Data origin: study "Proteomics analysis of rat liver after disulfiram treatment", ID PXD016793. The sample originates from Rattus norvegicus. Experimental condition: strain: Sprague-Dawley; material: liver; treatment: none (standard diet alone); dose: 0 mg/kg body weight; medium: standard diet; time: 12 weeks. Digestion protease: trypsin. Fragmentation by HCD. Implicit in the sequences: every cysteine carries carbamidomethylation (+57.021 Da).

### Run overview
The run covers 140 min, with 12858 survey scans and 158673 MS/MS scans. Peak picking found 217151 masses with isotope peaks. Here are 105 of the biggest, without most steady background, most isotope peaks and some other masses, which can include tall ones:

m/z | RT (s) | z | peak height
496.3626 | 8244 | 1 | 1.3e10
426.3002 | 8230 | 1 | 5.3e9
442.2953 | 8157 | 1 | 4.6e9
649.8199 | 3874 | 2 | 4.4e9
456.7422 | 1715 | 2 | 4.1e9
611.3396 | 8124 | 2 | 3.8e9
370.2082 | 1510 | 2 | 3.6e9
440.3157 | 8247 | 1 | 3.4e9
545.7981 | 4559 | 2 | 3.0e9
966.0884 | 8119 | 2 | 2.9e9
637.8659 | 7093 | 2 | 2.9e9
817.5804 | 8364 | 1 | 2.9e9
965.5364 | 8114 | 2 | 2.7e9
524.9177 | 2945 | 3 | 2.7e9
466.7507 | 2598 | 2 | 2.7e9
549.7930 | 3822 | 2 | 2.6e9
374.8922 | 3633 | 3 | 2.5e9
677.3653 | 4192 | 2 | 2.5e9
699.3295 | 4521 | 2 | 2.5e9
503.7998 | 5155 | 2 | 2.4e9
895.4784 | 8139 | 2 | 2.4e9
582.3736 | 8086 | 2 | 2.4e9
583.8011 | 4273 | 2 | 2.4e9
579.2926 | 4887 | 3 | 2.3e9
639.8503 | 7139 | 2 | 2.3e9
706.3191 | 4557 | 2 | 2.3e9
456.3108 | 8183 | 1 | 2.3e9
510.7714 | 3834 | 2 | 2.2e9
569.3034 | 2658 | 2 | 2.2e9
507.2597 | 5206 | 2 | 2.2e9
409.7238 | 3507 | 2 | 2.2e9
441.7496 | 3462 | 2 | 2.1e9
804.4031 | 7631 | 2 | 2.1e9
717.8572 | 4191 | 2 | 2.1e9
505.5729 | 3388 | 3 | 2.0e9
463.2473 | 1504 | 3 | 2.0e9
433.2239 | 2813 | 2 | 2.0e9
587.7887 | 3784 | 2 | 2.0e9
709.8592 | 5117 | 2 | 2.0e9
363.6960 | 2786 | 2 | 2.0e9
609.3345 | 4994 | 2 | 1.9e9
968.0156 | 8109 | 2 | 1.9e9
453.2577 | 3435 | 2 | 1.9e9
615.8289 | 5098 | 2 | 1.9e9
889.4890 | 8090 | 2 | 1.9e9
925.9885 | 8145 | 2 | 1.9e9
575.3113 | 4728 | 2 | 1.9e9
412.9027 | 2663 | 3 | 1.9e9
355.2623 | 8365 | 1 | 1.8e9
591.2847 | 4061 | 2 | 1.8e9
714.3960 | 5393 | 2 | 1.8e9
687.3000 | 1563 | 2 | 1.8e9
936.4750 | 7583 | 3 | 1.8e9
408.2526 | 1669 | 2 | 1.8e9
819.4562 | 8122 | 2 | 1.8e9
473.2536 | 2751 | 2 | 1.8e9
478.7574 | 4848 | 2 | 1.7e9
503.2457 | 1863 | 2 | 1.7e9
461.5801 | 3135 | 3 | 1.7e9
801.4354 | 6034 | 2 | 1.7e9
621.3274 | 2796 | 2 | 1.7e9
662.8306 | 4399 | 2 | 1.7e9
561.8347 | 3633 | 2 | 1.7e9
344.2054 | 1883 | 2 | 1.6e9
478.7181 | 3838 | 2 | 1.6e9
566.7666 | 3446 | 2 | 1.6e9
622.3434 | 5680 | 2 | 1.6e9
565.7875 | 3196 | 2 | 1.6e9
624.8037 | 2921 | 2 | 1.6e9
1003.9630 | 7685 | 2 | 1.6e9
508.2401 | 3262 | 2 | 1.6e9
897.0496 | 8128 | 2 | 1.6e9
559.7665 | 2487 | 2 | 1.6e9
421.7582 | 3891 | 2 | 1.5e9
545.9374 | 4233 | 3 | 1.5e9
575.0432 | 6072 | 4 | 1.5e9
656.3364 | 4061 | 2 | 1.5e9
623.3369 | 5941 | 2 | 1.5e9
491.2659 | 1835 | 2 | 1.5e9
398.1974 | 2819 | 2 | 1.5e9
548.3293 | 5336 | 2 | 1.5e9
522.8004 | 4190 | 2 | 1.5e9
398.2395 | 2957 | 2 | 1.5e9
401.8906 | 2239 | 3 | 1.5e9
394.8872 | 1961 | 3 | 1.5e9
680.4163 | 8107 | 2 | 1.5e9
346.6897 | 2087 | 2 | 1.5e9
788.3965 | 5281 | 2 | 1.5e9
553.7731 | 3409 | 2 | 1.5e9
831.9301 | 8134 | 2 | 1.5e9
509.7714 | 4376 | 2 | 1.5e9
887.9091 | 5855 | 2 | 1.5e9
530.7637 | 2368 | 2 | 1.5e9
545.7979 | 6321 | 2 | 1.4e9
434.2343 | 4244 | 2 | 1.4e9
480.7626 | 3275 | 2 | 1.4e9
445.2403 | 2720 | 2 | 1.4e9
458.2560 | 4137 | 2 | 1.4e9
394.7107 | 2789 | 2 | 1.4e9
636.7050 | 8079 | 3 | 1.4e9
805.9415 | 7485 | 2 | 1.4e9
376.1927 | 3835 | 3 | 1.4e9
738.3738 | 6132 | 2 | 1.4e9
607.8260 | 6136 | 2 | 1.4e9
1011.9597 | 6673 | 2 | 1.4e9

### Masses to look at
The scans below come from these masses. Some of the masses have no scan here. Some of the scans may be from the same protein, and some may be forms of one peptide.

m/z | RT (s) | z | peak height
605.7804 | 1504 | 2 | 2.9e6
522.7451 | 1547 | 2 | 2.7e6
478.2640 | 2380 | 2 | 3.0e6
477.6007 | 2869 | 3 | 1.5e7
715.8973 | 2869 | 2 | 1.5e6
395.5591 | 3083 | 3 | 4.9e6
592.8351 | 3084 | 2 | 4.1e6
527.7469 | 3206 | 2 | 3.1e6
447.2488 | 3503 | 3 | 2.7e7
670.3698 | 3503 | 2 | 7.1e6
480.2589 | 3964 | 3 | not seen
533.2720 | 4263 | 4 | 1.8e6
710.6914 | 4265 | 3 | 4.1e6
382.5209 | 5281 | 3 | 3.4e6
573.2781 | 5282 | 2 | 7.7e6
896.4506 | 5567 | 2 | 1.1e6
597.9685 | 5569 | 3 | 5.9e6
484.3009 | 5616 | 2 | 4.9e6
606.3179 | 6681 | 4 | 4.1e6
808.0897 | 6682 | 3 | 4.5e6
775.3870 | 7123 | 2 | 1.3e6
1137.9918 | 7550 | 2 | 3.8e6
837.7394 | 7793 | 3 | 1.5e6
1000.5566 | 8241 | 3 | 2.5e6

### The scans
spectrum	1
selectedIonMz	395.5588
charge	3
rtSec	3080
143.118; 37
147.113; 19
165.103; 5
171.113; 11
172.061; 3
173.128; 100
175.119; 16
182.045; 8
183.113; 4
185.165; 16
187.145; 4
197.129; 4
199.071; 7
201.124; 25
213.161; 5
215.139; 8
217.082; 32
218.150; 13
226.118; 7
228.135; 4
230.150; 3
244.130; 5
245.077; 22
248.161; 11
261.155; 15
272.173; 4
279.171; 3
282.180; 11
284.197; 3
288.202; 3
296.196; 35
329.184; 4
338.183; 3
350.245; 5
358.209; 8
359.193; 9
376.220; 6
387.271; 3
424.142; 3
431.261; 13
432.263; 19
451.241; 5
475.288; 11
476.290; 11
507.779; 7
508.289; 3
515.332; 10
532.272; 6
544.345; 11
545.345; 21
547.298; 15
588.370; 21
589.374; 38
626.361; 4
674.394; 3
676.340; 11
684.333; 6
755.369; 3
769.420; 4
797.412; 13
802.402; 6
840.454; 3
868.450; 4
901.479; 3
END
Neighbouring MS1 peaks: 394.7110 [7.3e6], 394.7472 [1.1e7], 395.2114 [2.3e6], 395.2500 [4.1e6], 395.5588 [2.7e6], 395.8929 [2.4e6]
Fragment assignments:
* 147.113 = y1 +K
* 218.150 = y2 +A
* 802.402 = y7
* 901.479 = y8 +V
* 451.241 = y8++
* 507.779 = y9++ +L
* 171.113 = b2 +GL
* 284.197 = b3 +L
* 376.220 = b7++
* 201.124 = y2-NH3
* 329.184 = y3-H2O
* 143.118 = a2
Ranking: {"GLLVDRPSEAK": "99%"}

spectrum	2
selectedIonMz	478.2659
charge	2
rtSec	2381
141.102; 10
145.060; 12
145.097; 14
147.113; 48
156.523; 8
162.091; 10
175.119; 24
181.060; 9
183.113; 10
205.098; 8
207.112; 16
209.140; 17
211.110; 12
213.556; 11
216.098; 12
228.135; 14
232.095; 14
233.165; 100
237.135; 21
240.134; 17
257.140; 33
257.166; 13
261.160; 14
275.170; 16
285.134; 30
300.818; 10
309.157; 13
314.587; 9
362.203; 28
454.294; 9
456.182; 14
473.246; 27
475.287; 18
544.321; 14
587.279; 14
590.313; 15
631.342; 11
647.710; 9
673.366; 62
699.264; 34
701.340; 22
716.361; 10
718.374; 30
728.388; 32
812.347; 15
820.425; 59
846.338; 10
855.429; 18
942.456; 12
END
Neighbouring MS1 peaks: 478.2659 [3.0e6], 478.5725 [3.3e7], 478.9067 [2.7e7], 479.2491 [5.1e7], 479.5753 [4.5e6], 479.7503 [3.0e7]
Fragment assignments:
* 147.113 = y1 +K
* 275.170 = y2 +Q
* 631.342 = y5 +ELN
* 728.388 = y6 +P
* 228.135 = b2 +IN
* 211.110 = b2-NH3
Ranking: {"INPELNQK": "55%", "none of these": "45%"}

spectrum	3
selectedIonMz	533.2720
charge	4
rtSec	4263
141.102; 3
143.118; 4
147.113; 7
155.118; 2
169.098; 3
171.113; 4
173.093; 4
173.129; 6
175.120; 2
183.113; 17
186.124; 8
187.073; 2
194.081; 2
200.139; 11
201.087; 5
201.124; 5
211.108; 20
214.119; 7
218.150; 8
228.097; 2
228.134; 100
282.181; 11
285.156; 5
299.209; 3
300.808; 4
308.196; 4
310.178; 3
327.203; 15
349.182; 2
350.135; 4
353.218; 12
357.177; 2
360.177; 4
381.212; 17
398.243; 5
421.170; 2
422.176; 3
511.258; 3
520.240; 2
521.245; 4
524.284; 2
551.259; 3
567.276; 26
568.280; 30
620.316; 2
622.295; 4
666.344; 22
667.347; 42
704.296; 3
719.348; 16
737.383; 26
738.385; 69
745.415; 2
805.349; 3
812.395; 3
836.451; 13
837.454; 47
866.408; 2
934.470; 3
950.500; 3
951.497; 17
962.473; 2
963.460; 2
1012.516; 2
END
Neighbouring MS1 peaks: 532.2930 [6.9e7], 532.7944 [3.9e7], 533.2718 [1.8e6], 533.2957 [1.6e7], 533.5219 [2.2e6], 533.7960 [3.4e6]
Fragment assignments:
* 175.120 = y1 +R
* 812.395 = y7
* 1012.516 = y9 +TV
* 704.296 = b6
* 805.349 = b7 +T
* 666.344 = y6-NH3
* 551.259 = b10-NH3++
Ranking: {"M[+15.9949]RPSTDTLTVTVENSHGLR": "90%"}

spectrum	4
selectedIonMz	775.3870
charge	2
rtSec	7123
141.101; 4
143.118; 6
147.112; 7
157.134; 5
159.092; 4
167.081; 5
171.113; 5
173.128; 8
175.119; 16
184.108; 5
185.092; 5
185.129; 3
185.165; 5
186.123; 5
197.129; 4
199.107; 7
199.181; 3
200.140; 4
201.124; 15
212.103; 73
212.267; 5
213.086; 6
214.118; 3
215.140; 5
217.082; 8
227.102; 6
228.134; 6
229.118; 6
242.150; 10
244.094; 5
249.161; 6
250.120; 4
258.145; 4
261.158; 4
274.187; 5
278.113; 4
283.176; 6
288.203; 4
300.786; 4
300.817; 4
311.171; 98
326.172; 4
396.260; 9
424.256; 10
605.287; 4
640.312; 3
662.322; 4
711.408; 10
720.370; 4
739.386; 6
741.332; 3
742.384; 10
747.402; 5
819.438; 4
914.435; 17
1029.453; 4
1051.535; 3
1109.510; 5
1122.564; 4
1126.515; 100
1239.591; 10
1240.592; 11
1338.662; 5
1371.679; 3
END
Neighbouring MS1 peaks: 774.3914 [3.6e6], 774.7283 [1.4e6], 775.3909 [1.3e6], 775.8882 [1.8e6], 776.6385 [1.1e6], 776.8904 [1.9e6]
Fragment assignments:
* 175.119 = y1 +R
* 274.187 = y2 +V
* 742.384 = y6
* 914.435 = y8 +GD
* 1029.453 = y9 +D
* 1126.515 = y10 +P
* 1239.591 = y11 +I
* 1338.662 = y12 +V
* 212.103 = b2 +PN
* 311.171 = b3 +V
* 424.256 = b4 +I
* 184.108 = a2
* 283.176 = a3
* 396.260 = a4
* 185.092 = internal PD-CO
* 186.123 = internal NV-CO
* 213.086 = internal PD
* 214.118 = internal NV
* 326.172 = internal IPD
* 1240.592 = y11 M+1
Ranking: {"PNVIPDGDFSSFVR": "99%"}

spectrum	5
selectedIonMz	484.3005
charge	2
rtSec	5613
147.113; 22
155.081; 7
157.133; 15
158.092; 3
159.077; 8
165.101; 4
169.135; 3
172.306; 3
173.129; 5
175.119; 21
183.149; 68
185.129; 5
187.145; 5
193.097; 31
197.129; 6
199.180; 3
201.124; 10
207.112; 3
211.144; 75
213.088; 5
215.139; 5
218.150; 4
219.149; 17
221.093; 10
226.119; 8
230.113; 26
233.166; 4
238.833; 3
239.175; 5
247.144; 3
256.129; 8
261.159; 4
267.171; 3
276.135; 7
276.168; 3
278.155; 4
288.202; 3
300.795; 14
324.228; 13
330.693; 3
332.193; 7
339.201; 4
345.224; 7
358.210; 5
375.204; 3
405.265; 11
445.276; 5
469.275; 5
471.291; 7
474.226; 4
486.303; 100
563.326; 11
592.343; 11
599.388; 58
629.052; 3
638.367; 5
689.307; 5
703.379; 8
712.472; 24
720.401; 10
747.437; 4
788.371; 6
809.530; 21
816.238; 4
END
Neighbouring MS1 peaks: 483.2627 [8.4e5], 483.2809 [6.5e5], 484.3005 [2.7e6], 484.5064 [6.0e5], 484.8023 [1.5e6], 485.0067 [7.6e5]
Fragment assignments:
* 175.119 = y1 +R
* 276.168 = y2 +T
* 486.303 = y4 +PL
* 599.388 = y5 +L
* 712.472 = y6 +L
* 809.530 = y7 +P
* 405.265 = y7++
* 159.077 = b2 +SA
* 256.129 = b3 +P
* 158.092 = y1-NH3
* 469.275 = y4-NH3
* 324.228 = internal PLL
Ranking: {"SAPLLPLTR": "99%"}

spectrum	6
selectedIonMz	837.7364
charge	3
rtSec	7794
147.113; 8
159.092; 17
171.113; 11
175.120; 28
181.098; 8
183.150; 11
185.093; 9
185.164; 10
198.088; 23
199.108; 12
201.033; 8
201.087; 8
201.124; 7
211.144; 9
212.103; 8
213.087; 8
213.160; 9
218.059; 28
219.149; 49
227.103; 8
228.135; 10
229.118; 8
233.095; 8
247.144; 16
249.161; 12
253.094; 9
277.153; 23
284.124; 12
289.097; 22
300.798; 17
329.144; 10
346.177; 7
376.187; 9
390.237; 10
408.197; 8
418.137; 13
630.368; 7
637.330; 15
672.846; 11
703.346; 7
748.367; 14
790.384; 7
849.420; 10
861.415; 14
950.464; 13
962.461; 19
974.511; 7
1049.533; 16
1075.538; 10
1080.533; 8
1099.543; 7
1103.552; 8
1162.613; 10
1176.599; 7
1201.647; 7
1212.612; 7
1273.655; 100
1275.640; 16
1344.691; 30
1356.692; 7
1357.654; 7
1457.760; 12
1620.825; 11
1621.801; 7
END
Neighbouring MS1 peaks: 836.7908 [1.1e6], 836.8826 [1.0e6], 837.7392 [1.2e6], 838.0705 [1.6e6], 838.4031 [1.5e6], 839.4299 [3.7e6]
Fragment assignments:
* 175.120 = y1 +R
* 703.346 = y5
* 790.384 = y6 +S
* 861.415 = y7 +A
* 962.461 = y8 +T
* 1075.538 = y9 +L
* 1176.599 = y10 +T
* 1273.655 = y11 +P
* 637.330 = y11++
* 1344.691 = y12 +A
* 672.846 = y12++
* 1457.760 = y13 +L
* 1620.825 = y14 +Y
* 218.059 = b2 +GC
* 289.097 = b3 +A
* 418.137 = b4 +E
* 974.511 = y17-H2O++
* 1103.552 = y19-NH3++
* 171.113 = internal PT-CO
* 181.098 = internal PT-H2O
* 199.108 = internal PT
* 201.087 = internal AE
* 201.124 = internal LD-CO
* 229.118 = internal LD
* 233.095 = internal TM
* 249.161 = internal IY-CO
* 277.153 = internal IY
* 329.144 = internal AEQ
* 346.177 = internal TMI
* 390.237 = internal IYL
* 408.197 = internal MIY
Ranking: {"GCAEQTMIYLAPTLTASHYLDR": "99%"}

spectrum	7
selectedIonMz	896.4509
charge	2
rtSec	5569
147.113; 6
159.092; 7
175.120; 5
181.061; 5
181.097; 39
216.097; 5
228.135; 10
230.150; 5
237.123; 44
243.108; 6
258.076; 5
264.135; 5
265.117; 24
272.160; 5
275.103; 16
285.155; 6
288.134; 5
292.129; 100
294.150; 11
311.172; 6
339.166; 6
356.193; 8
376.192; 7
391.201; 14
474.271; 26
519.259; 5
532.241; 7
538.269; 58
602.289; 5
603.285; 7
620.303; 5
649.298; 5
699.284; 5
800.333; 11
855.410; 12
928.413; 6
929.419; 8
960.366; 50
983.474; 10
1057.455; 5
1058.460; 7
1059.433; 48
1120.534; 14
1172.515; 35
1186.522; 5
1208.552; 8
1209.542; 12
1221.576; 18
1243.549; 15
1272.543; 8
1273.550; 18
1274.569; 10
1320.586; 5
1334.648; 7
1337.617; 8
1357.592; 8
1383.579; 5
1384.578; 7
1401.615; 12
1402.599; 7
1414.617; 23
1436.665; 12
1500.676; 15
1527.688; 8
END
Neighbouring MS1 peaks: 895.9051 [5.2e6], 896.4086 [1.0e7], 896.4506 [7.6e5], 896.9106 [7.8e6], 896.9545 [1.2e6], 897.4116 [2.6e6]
Fragment assignments:
* 175.120 = y1 +R
* 855.410 = y8
* 983.474 = y9 +Q
* 1120.534 = y10 +H
* 1221.576 = y11 +T
* 1334.648 = y12 +L
* 272.160 = b3 +VAT
* 602.289 = y11-H2O++
* 159.092 = W immonium
Ranking: {"VATWLTHQGSFQGGFR": "90%"}

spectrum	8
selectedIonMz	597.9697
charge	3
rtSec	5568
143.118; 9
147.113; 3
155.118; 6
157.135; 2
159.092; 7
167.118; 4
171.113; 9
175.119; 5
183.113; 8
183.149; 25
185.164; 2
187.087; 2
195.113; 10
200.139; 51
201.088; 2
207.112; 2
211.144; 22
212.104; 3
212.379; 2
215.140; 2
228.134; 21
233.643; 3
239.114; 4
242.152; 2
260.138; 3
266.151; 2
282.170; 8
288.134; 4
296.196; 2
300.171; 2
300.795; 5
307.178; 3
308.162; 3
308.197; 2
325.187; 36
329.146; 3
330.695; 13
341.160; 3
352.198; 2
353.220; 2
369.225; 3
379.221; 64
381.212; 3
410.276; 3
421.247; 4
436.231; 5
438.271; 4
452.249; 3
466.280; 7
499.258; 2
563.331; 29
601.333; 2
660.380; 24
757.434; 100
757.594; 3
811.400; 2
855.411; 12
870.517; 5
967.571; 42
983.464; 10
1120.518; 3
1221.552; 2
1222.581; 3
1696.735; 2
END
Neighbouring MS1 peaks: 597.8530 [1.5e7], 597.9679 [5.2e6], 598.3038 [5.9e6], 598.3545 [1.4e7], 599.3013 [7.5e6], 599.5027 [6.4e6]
Same neutral mass as scan 7, at another charge and at about the same time. The peaks in common include scan 7's y1, y8, y9, y10 and y11.
Fragment assignments:
* 175.119 = y1 +R
* 436.231 = y4 +GGF
* 855.411 = y8
* 983.464 = y9 +Q
* 1120.518 = y10 +H
* 1221.552 = y11 +T
* 811.400 = y14++ +TWL
* 171.113 = b2 +VA
* 143.118 = a2
* 159.092 = W immonium
Ranking: {"VATWLTHQGSFQGGFR": "90%"}
Another precursor seems to contribute: NLPLPPPPPPR (2+, m/z 597.85): b2 228.134, b3 325.187, y3 369.225, b4 438.271, y4 466.280, y5 563.331, y6 660.380, y7 757.434, y8 870.517, y9 967.571

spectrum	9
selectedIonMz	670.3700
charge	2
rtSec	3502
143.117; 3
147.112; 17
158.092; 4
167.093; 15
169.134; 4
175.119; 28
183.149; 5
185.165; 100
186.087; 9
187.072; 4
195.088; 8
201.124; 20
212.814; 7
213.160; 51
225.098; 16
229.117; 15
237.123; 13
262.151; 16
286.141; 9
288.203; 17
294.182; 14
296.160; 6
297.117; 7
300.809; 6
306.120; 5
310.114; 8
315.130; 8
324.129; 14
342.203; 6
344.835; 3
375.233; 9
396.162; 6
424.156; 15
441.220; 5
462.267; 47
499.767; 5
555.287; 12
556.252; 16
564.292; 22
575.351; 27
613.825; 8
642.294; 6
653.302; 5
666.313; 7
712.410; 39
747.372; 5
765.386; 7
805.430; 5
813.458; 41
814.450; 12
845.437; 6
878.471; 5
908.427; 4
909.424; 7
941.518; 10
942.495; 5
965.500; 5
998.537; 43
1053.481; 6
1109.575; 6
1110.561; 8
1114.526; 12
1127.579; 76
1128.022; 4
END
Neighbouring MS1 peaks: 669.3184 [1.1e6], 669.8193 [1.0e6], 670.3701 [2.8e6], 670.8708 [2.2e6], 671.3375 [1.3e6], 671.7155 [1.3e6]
Fragment assignments:
* 175.119 = y1 +R
* 262.151 = y2 +S
* 375.233 = y3 +I
* 462.267 = y4 +S
* 575.351 = y5 +I
* 712.410 = y6 +H
* 813.458 = y7 +T
* 941.518 = y8 +Q
* 998.537 = y9 +G
* 499.767 = y9++
* 1127.579 = y10 +E
* 564.292 = y10++
* 613.825 = y11++ +V
* 213.160 = b2 +LV
* 342.203 = b3 +E
* 765.386 = b7
* 878.471 = b8 +I
* 965.500 = b9 +S
* 158.092 = y1-NH3
* 1109.575 = y10-H2O
* 1110.561 = y10-NH3
* 555.287 = y10-H2O++
* 747.372 = b7-H2O
* 185.165 = a2
* 186.087 = internal GQ
* 187.072 = internal EG
* 201.124 = internal IS
* 229.117 = internal VE
* 286.141 = internal VEG
* 297.117 = internal EGQ-H2O
* 315.130 = internal EGQ
Ranking: {"LVEGQTHISISR": "99%"}

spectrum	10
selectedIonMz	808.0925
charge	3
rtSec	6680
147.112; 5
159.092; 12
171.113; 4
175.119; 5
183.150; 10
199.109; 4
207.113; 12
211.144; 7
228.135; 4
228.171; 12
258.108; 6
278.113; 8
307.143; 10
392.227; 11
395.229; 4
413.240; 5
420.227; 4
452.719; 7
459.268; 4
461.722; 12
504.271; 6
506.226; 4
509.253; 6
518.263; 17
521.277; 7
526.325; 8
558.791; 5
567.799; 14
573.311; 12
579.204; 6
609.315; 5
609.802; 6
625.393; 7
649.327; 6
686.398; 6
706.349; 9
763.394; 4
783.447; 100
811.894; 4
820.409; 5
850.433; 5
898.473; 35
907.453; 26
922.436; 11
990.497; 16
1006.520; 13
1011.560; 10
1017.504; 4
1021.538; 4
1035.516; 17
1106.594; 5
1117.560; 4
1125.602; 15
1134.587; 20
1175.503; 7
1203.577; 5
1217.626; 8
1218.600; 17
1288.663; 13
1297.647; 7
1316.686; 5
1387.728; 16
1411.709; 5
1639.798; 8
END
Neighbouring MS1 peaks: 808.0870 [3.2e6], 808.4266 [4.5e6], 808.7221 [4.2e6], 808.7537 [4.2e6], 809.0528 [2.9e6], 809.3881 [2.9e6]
Fragment assignments:
* 175.119 = y1 +R
* 459.268 = y4 +NLG
* 573.311 = y5 +N
* 686.398 = y6 +L
* 783.447 = y7 +P
* 392.227 = y7++
* 898.473 = y8 +D
* 1011.560 = y9 +L
* 1125.602 = y10 +N
* 1288.663 = y11 +Y
* 1387.728 = y12 +V
* 258.108 = b3 +EGA
* 922.436 = b8
* 461.722 = b8++
* 1035.516 = b9 +I
* 518.263 = b9++
* 1134.587 = b10 +V
* 567.799 = b10++
* 1297.647 = b11 +Y
* 649.327 = b11++
* 1411.709 = b12 +N
* 706.349 = b12++
* 1639.798 = b14 +LD
* 820.409 = b14++
* 452.719 = b8-H2O++
* 1017.504 = b9-H2O
* 509.253 = b9-H2O++
* 1117.560 = b10-NH3
* 558.791 = b10-H2O++
* 811.894 = b14-NH3++
* 1106.594 = a10
* 171.113 = internal LG
* 183.150 = internal PL-CO
* 211.144 = internal PL
* 228.135 = internal NL
* 278.113 = internal YN
* 506.226 = internal YNLD
Ranking: {"EGAIHREEIVYNLDPLNNLGR": "90%"}

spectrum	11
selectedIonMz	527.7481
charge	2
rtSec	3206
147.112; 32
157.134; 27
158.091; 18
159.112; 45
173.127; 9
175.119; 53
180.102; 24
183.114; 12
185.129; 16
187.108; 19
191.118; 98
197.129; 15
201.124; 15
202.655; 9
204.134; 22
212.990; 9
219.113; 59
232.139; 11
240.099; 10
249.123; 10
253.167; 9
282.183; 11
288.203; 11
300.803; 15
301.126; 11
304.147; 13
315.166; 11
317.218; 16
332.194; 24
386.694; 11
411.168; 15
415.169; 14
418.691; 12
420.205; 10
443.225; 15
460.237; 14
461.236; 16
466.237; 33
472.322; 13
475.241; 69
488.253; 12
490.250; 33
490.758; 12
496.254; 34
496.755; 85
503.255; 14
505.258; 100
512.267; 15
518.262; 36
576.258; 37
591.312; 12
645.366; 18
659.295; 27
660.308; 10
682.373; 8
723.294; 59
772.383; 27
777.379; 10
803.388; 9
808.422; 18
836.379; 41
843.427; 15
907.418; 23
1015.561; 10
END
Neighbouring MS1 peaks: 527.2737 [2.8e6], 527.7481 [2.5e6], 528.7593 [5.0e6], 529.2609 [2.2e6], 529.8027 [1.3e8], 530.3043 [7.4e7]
Fragment assignments:
* 147.112 = y1 +K
* 204.134 = y2 +G
* 461.236 = y4 +EQ
* 576.258 = y5 +D
* 836.379 = y7 +LM[+15.9949]
* 418.691 = y7++
* 907.418 = y8 +A
* 219.113 = b2 +FA
* 332.194 = b3 +L
* 723.294 = b6 +M[+15.9949]DE
* 187.108 = y2-NH3
* 315.166 = y3-NH3
* 443.225 = y4-H2O
* 659.295 = y6-CH4SO
* 772.383 = y7-CH4SO
* 386.694 = y7-CH4SO++
* 191.118 = a2
Ranking: {"FALM[+15.9949]DEQGK": "99%"}

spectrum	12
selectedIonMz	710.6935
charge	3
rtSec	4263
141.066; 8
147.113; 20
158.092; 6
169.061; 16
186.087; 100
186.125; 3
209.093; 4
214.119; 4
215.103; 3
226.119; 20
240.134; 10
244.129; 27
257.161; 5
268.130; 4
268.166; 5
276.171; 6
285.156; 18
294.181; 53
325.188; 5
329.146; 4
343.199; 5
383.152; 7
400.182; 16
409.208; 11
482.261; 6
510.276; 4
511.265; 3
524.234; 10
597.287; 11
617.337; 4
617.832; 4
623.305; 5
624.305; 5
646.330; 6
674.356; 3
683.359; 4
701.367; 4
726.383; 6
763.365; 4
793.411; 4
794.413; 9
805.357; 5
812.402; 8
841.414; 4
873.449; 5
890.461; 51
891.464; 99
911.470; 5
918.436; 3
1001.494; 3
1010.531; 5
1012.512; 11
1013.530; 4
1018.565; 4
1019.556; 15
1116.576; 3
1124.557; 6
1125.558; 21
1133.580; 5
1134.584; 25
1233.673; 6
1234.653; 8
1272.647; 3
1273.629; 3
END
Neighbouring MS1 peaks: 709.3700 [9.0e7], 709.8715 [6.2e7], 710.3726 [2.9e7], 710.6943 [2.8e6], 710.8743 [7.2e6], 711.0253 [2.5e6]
Same neutral mass as scan 3, in a different charge state and at about the same time. Shared peaks include that scan's b7, y7 and y9.
Fragment assignments:
* 683.359 = y6
* 812.402 = y7 +E
* 911.470 = y8 +V
* 1012.512 = y9 +T
* 805.357 = b7
* 918.436 = b8 +L
* 158.092 = y1-NH3
Ranking: {"M[+15.9949]RPSTDTLTVTVENSHGLR": "90%"}
Another precursor seems to contribute: ANVDKPGLVDDFK (2+, m/z 709.37): y1 147.113, b2 186.087, b3 285.156, y2 294.181, b4 400.182, y3 409.208, y4 524.234, y5 623.305, y7 793.411, y8 890.461, b11 1124.557, y10 1133.580

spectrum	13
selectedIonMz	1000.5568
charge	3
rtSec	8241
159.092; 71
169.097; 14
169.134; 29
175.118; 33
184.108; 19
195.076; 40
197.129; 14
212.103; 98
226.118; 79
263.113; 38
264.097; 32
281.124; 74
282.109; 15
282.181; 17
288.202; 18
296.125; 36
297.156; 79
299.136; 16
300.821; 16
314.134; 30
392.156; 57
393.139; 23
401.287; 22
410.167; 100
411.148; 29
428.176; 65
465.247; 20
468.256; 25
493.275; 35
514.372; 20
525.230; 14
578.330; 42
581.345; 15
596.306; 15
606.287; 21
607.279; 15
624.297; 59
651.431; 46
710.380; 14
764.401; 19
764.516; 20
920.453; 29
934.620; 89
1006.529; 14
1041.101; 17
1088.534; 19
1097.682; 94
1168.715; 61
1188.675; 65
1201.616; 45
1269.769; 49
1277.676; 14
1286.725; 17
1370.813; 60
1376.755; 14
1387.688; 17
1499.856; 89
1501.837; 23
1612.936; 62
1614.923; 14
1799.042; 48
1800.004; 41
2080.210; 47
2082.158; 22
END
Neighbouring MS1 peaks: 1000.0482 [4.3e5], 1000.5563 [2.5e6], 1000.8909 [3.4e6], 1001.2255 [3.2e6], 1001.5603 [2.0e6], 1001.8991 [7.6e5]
Fragment assignments:
* 175.118 = y1 +R
* 288.202 = y2 +L
* 401.287 = y3 +L
* 514.372 = y4 +L
* 651.431 = y5 +H
* 764.516 = y6 +L
* 934.620 = y8 +GL
* 1097.682 = y9 +Y
* 1168.715 = y10 +A
* 1269.769 = y11 +T
* 1370.813 = y12 +T
* 1499.856 = y13 +E
* 1612.936 = y14 +I
* 1799.042 = y15 +W
* 2080.210 = y18 +PAL
* 1188.675 = y21++ +PQA
* 1286.725 = y23++ +PV
* 212.103 = b2 +NP
* 299.136 = b3 +S
* 428.176 = b4 +E
* 525.230 = b5 +P
* 624.297 = b6 +V
* 920.453 = b9 +PQA
* 1088.534 = b11 +PA
* 1201.616 = b12 +L
* 1387.688 = b13 +W
* 195.076 = b2-NH3
* 281.124 = b3-H2O
* 282.109 = b3-NH3
* 410.167 = b4-H2O
* 411.148 = b4-NH3
* 606.287 = b6-H2O
* 607.279 = b6-NH3
* 184.108 = a2
* 596.306 = a6
* 169.097 = internal AP
* 169.134 = internal PV-CO
* 197.129 = internal PV
* 226.118 = internal PQ
* 282.181 = internal PAL
* 296.125 = internal PSE-H2O
* 297.156 = internal PQA
* 314.134 = internal PSE
* 465.247 = internal PQAPA
* 493.275 = internal PVPQA
* 578.330 = internal PQAPAL
* 581.345 = internal PALWI
* 159.092 = W immonium
Ranking: {"NPSEPVPQAPALWIETTAYGLLHLLLR": "85%", "none of these": "15%"}

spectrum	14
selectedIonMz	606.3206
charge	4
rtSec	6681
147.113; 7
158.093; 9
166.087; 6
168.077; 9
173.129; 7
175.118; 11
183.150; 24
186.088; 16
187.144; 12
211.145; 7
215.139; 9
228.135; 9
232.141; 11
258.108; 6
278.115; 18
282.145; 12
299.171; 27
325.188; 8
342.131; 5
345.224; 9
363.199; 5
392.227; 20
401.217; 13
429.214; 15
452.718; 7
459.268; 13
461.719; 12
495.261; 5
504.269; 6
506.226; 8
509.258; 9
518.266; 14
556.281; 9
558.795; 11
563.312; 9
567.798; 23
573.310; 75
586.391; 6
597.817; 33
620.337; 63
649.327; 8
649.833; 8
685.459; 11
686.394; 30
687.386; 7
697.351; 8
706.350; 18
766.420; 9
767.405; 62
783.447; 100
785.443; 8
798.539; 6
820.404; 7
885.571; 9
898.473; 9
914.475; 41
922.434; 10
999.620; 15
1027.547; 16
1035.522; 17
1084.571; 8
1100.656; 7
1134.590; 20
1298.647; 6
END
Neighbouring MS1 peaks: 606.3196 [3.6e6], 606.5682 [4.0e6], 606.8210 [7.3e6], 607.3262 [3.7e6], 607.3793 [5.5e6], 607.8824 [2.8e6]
Same neutral mass as scan 10, at another charge and at about the same time. Recurring here: scan 10's b14++, y1, y4, y5, y6, y7, y7++ and y8.
Fragment assignments:
* 175.118 = y1 +R
* 232.141 = y2 +G
* 345.224 = y3 +L
* 459.268 = y4 +N
* 573.310 = y5 +N
* 686.394 = y6 +L
* 783.447 = y7 +P
* 392.227 = y7++
* 898.473 = y8 +D
* 258.108 = b3 +EGA
* 922.434 = b8
* 461.719 = b8++
* 1035.522 = b9 +I
* 518.266 = b9++
* 1134.590 = b10 +V
* 567.798 = b10++
* 649.327 = b11++ +Y
* 706.350 = b12++ +N
* 820.404 = b14++ +LD
* 158.093 = y1-NH3
* 556.281 = y5-NH3
* 766.420 = y7-NH3
* 452.718 = b8-H2O++
* 509.258 = b9-H2O++
* 558.795 = b10-H2O++
* 697.351 = b12-H2O++
* 183.150 = internal PL-CO
* 211.145 = internal PL
* 228.135 = internal NL
* 278.115 = internal YN
* 325.188 = internal PLN
* 506.226 = internal YNLD
* 649.833 = b11++ M+1
Ranking: {"EGAIHREEIVYNLDPLNNLGR": "99%"}

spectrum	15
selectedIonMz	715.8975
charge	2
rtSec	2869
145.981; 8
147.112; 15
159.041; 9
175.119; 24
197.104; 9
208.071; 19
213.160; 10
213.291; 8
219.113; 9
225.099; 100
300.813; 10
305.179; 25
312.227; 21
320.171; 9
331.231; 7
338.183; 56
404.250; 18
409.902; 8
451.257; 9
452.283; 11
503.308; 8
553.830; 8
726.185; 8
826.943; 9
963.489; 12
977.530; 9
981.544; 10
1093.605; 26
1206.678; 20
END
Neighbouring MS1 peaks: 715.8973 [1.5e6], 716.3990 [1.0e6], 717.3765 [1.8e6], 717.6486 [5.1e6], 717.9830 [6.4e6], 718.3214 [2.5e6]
Fragment assignments:
* 147.112 = y1 +K
* 1093.605 = y9
* 1206.678 = y10 +L
* 225.099 = b2 +SH
* 338.183 = b3 +L
* 451.257 = b4 +L
* 963.489 = y8-NH3
* 320.171 = b3-H2O
* 197.104 = a2
Ranking: {"SHLLQLNNHQVK": "90%"}

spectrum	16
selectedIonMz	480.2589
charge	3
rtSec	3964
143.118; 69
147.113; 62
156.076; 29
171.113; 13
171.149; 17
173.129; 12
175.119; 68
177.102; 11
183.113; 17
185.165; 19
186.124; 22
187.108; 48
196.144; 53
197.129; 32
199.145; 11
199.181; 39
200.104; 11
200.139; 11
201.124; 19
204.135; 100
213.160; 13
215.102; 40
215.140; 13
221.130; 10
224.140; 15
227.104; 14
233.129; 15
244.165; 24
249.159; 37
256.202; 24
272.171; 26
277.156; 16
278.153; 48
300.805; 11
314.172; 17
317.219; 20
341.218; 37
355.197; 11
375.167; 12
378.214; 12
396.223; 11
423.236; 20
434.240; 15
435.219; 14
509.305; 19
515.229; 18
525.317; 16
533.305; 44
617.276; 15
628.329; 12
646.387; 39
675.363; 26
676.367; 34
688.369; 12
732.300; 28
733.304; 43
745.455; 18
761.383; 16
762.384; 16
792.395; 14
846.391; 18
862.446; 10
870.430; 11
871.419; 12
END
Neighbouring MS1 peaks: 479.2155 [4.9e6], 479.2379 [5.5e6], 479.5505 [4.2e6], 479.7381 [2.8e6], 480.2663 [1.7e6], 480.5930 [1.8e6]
Fragment assignments: none
Ranking: unknown

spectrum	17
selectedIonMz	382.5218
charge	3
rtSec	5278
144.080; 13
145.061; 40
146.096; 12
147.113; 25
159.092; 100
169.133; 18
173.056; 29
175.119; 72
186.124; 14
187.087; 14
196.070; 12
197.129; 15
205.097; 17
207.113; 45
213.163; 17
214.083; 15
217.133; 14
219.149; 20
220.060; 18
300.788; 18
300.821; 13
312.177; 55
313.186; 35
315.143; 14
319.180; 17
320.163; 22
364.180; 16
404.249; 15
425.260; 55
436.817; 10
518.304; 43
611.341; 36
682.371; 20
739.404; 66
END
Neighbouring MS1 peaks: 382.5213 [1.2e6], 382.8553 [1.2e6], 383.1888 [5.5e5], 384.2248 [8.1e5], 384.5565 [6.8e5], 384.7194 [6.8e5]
Fragment assignments:
* 175.119 = y1 +R
* 312.177 = y2 +H
* 425.260 = y3 +L
* 611.341 = y4 +W
* 682.371 = y5 +A
* 739.404 = y6 +G
* 173.056 = b2 +DG
* 145.061 = a2
* 205.097 = internal FG
* 315.143 = internal GAW
* 159.092 = W immonium
Ranking: {"DGSFGAWLHR": "99%"}

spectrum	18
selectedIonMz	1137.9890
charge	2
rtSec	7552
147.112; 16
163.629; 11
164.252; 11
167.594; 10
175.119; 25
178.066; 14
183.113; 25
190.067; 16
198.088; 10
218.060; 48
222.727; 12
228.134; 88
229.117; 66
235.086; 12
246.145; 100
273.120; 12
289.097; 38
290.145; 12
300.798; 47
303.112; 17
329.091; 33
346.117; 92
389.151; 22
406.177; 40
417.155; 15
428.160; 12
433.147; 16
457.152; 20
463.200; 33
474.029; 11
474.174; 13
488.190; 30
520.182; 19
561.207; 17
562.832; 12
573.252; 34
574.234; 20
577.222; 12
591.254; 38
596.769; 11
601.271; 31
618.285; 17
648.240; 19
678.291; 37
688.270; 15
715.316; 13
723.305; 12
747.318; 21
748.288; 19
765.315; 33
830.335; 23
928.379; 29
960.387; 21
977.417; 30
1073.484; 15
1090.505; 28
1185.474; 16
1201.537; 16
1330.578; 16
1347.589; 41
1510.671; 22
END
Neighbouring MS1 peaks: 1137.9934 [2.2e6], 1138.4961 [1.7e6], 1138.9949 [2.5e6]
Fragment assignments:
* 246.145 = y2 +QV
* 406.177 = y3 +C
* 463.200 = y4 +G
* 591.254 = y5 +Q
* 678.291 = y6 +S
* 765.315 = y7 +S
* 928.379 = y8 +Y
* 1185.474 = y10 +QE
* 303.112 = b3 +AAC
* 488.190 = b5 +GQ
* 601.271 = b6 +L
* 715.316 = b7 +N
* 830.335 = b8 +D
* 977.417 = b9 +F
* 1090.505 = b10 +L
* 1347.589 = b12 +QE
* 1510.671 = b13 +Y
* 228.134 = y2-H2O
* 229.117 = y2-NH3
* 389.151 = y3-NH3
* 574.234 = y5-NH3
* 747.318 = y7-H2O
* 748.288 = y7-NH3
* 960.387 = b9-NH3
* 1073.484 = b10-NH3
* 1201.537 = b11-NH3
* 1330.578 = b12-NH3
* 218.060 = internal CG
* 273.120 = internal SQG
* 289.097 = internal CQ
* 346.117 = internal CGQ
* 417.155 = internal ACGQ
* 433.147 = internal SQGC
* 474.174 = internal QGCQ
Ranking: {"AACGQLNDFLQEYSSQGCQV": "99%"}

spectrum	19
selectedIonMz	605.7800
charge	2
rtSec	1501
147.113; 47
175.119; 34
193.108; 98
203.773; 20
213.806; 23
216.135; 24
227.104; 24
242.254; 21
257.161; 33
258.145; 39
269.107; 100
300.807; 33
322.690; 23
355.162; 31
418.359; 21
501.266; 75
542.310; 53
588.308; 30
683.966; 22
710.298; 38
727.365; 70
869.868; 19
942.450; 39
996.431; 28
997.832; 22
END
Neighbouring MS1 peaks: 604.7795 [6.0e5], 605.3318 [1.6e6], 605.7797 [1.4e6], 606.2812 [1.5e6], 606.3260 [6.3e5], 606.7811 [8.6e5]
Fragment assignments:
* 147.113 = y1 +K
* 501.266 = y4 +PEQ
* 727.365 = y6 +PE
* 942.450 = y8 +SQ
* 269.107 = b2 +HM
* 710.298 = b6
* 257.161 = y2-H2O
* 258.145 = y2-NH3
* 227.104 = internal PE
* 355.162 = internal QPE
Ranking: {"HMSQPEPEQK": "90%"}

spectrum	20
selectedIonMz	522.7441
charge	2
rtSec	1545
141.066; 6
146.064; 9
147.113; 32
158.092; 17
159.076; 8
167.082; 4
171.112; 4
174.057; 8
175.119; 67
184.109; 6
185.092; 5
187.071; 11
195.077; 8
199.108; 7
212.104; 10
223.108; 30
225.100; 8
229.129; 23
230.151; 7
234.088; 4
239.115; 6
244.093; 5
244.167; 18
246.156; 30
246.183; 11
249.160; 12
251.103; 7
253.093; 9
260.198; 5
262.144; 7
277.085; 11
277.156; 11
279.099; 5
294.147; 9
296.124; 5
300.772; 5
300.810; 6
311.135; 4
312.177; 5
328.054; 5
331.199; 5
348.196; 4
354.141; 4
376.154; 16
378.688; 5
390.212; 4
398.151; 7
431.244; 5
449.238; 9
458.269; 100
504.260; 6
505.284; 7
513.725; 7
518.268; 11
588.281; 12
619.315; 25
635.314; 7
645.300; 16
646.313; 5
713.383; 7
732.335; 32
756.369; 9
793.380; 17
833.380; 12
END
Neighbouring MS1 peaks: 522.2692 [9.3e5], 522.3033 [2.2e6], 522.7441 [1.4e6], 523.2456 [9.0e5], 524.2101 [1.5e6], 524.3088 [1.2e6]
Fragment assignments:
* 147.113 = y1 +K
* 244.167 = y2 +P
* 331.199 = y3 +S
* 588.281 = y5 +PC
* 645.300 = y6 +G
* 732.335 = y7 +S
* 833.380 = y8 +T
* 212.104 = b2 +NP
* 195.077 = b2-NH3
* 296.124 = b3-NH3
* 184.109 = a2
Ranking: {"NPTSGPCSPK": "99%"}

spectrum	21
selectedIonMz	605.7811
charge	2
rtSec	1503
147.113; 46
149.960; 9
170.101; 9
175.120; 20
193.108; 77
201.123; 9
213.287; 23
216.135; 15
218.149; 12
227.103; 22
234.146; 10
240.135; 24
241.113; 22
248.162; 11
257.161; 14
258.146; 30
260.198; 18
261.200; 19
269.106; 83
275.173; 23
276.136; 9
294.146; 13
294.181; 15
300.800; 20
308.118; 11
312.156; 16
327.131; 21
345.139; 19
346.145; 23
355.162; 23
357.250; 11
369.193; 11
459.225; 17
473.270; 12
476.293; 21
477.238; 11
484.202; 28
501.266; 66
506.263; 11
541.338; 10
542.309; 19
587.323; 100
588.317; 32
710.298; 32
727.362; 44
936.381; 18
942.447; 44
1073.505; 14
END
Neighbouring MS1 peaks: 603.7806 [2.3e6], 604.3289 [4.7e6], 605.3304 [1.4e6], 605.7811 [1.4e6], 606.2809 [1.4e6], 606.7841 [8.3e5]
The same precursor as scan 19 and at about the same time. Shared peaks include that scan's b2, b6, y1, y4, y6 and y8.
Fragment assignments:
* 147.113 = y1 +K
* 275.173 = y2 +Q
* 501.266 = y4 +PE
* 727.362 = y6 +PE
* 942.447 = y8 +SQ
* 1073.505 = y9 +M
* 269.106 = b2 +HM
* 484.202 = b4 +SQ
* 710.298 = b6 +PE
* 936.381 = b8 +PE
* 257.161 = y2-H2O
* 258.146 = y2-NH3
* 241.113 = a2
* 355.162 = internal QPE
Ranking: {"HMSQPEPEQK": "99%"}

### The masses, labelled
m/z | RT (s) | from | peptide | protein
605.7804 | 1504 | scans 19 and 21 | HMSQPEPEQK | Acin1
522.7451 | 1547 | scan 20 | NPTSGPCSPK | C4
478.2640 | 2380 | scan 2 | INPELNQK (uncertain) | Map2k3, if the peptide is right
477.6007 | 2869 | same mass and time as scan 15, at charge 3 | SHLLQLNNHQVK | C4
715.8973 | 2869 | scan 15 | SHLLQLNNHQVK | C4
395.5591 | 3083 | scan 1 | GLLVDRPSEAK | Acin1
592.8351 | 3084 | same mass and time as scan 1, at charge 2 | GLLVDRPSEAK | Acin1
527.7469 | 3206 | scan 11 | FALM[+15.9949]DEQGK | C4
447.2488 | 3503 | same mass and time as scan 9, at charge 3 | LVEGQTHISISR | C4
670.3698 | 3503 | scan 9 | LVEGQTHISISR | C4
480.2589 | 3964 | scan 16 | unknown | -
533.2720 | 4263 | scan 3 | M[+15.9949]RPSTDTLTVTVENSHGLR | C4
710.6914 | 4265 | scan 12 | M[+15.9949]RPSTDTLTVTVENSHGLR | C4
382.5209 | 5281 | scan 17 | DGSFGAWLHR | C4
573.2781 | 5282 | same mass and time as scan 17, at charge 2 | DGSFGAWLHR | C4
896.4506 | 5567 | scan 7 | VATWLTHQGSFQGGFR | C4
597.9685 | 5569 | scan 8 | VATWLTHQGSFQGGFR | C4
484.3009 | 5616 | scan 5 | SAPLLPLTR | Acin1
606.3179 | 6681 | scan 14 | EGAIHREEIVYNLDPLNNLGR | C4
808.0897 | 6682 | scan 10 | EGAIHREEIVYNLDPLNNLGR | C4
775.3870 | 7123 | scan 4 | PNVIPDGDFSSFVR | C4
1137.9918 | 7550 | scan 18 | AACGQLNDFLQEYSSQGCQV | C4
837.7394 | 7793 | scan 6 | GCAEQTMIYLAPTLTASHYLDR | C4
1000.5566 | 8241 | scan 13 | NPSEPVPQAPALWIETTAYGLLHLLLR | C4

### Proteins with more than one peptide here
- Scans 1, 5, 19 and 21: 3 peptides of Apoptotic chromatin condensation inducer in the nucleus (Acin1, E9PST5). These scans cover residues 526-534, 709-718 and 1097-1107 of its 1339 residues.
- Scans 3, 4, 6, 7, 8, 9, 10, 11, 12, 13, 14, 15, 17, 18 and 20: 12 peptides of Complement C4 (C4, P08649). These scans cover residues 60-69, 165-183, 282-290, 303-314, 931-951, 961-974, 1004-1025, 1058-1067, 1244-1270, 1280-1295, 1336-1347 and 1718-1737 of its 1737 residues.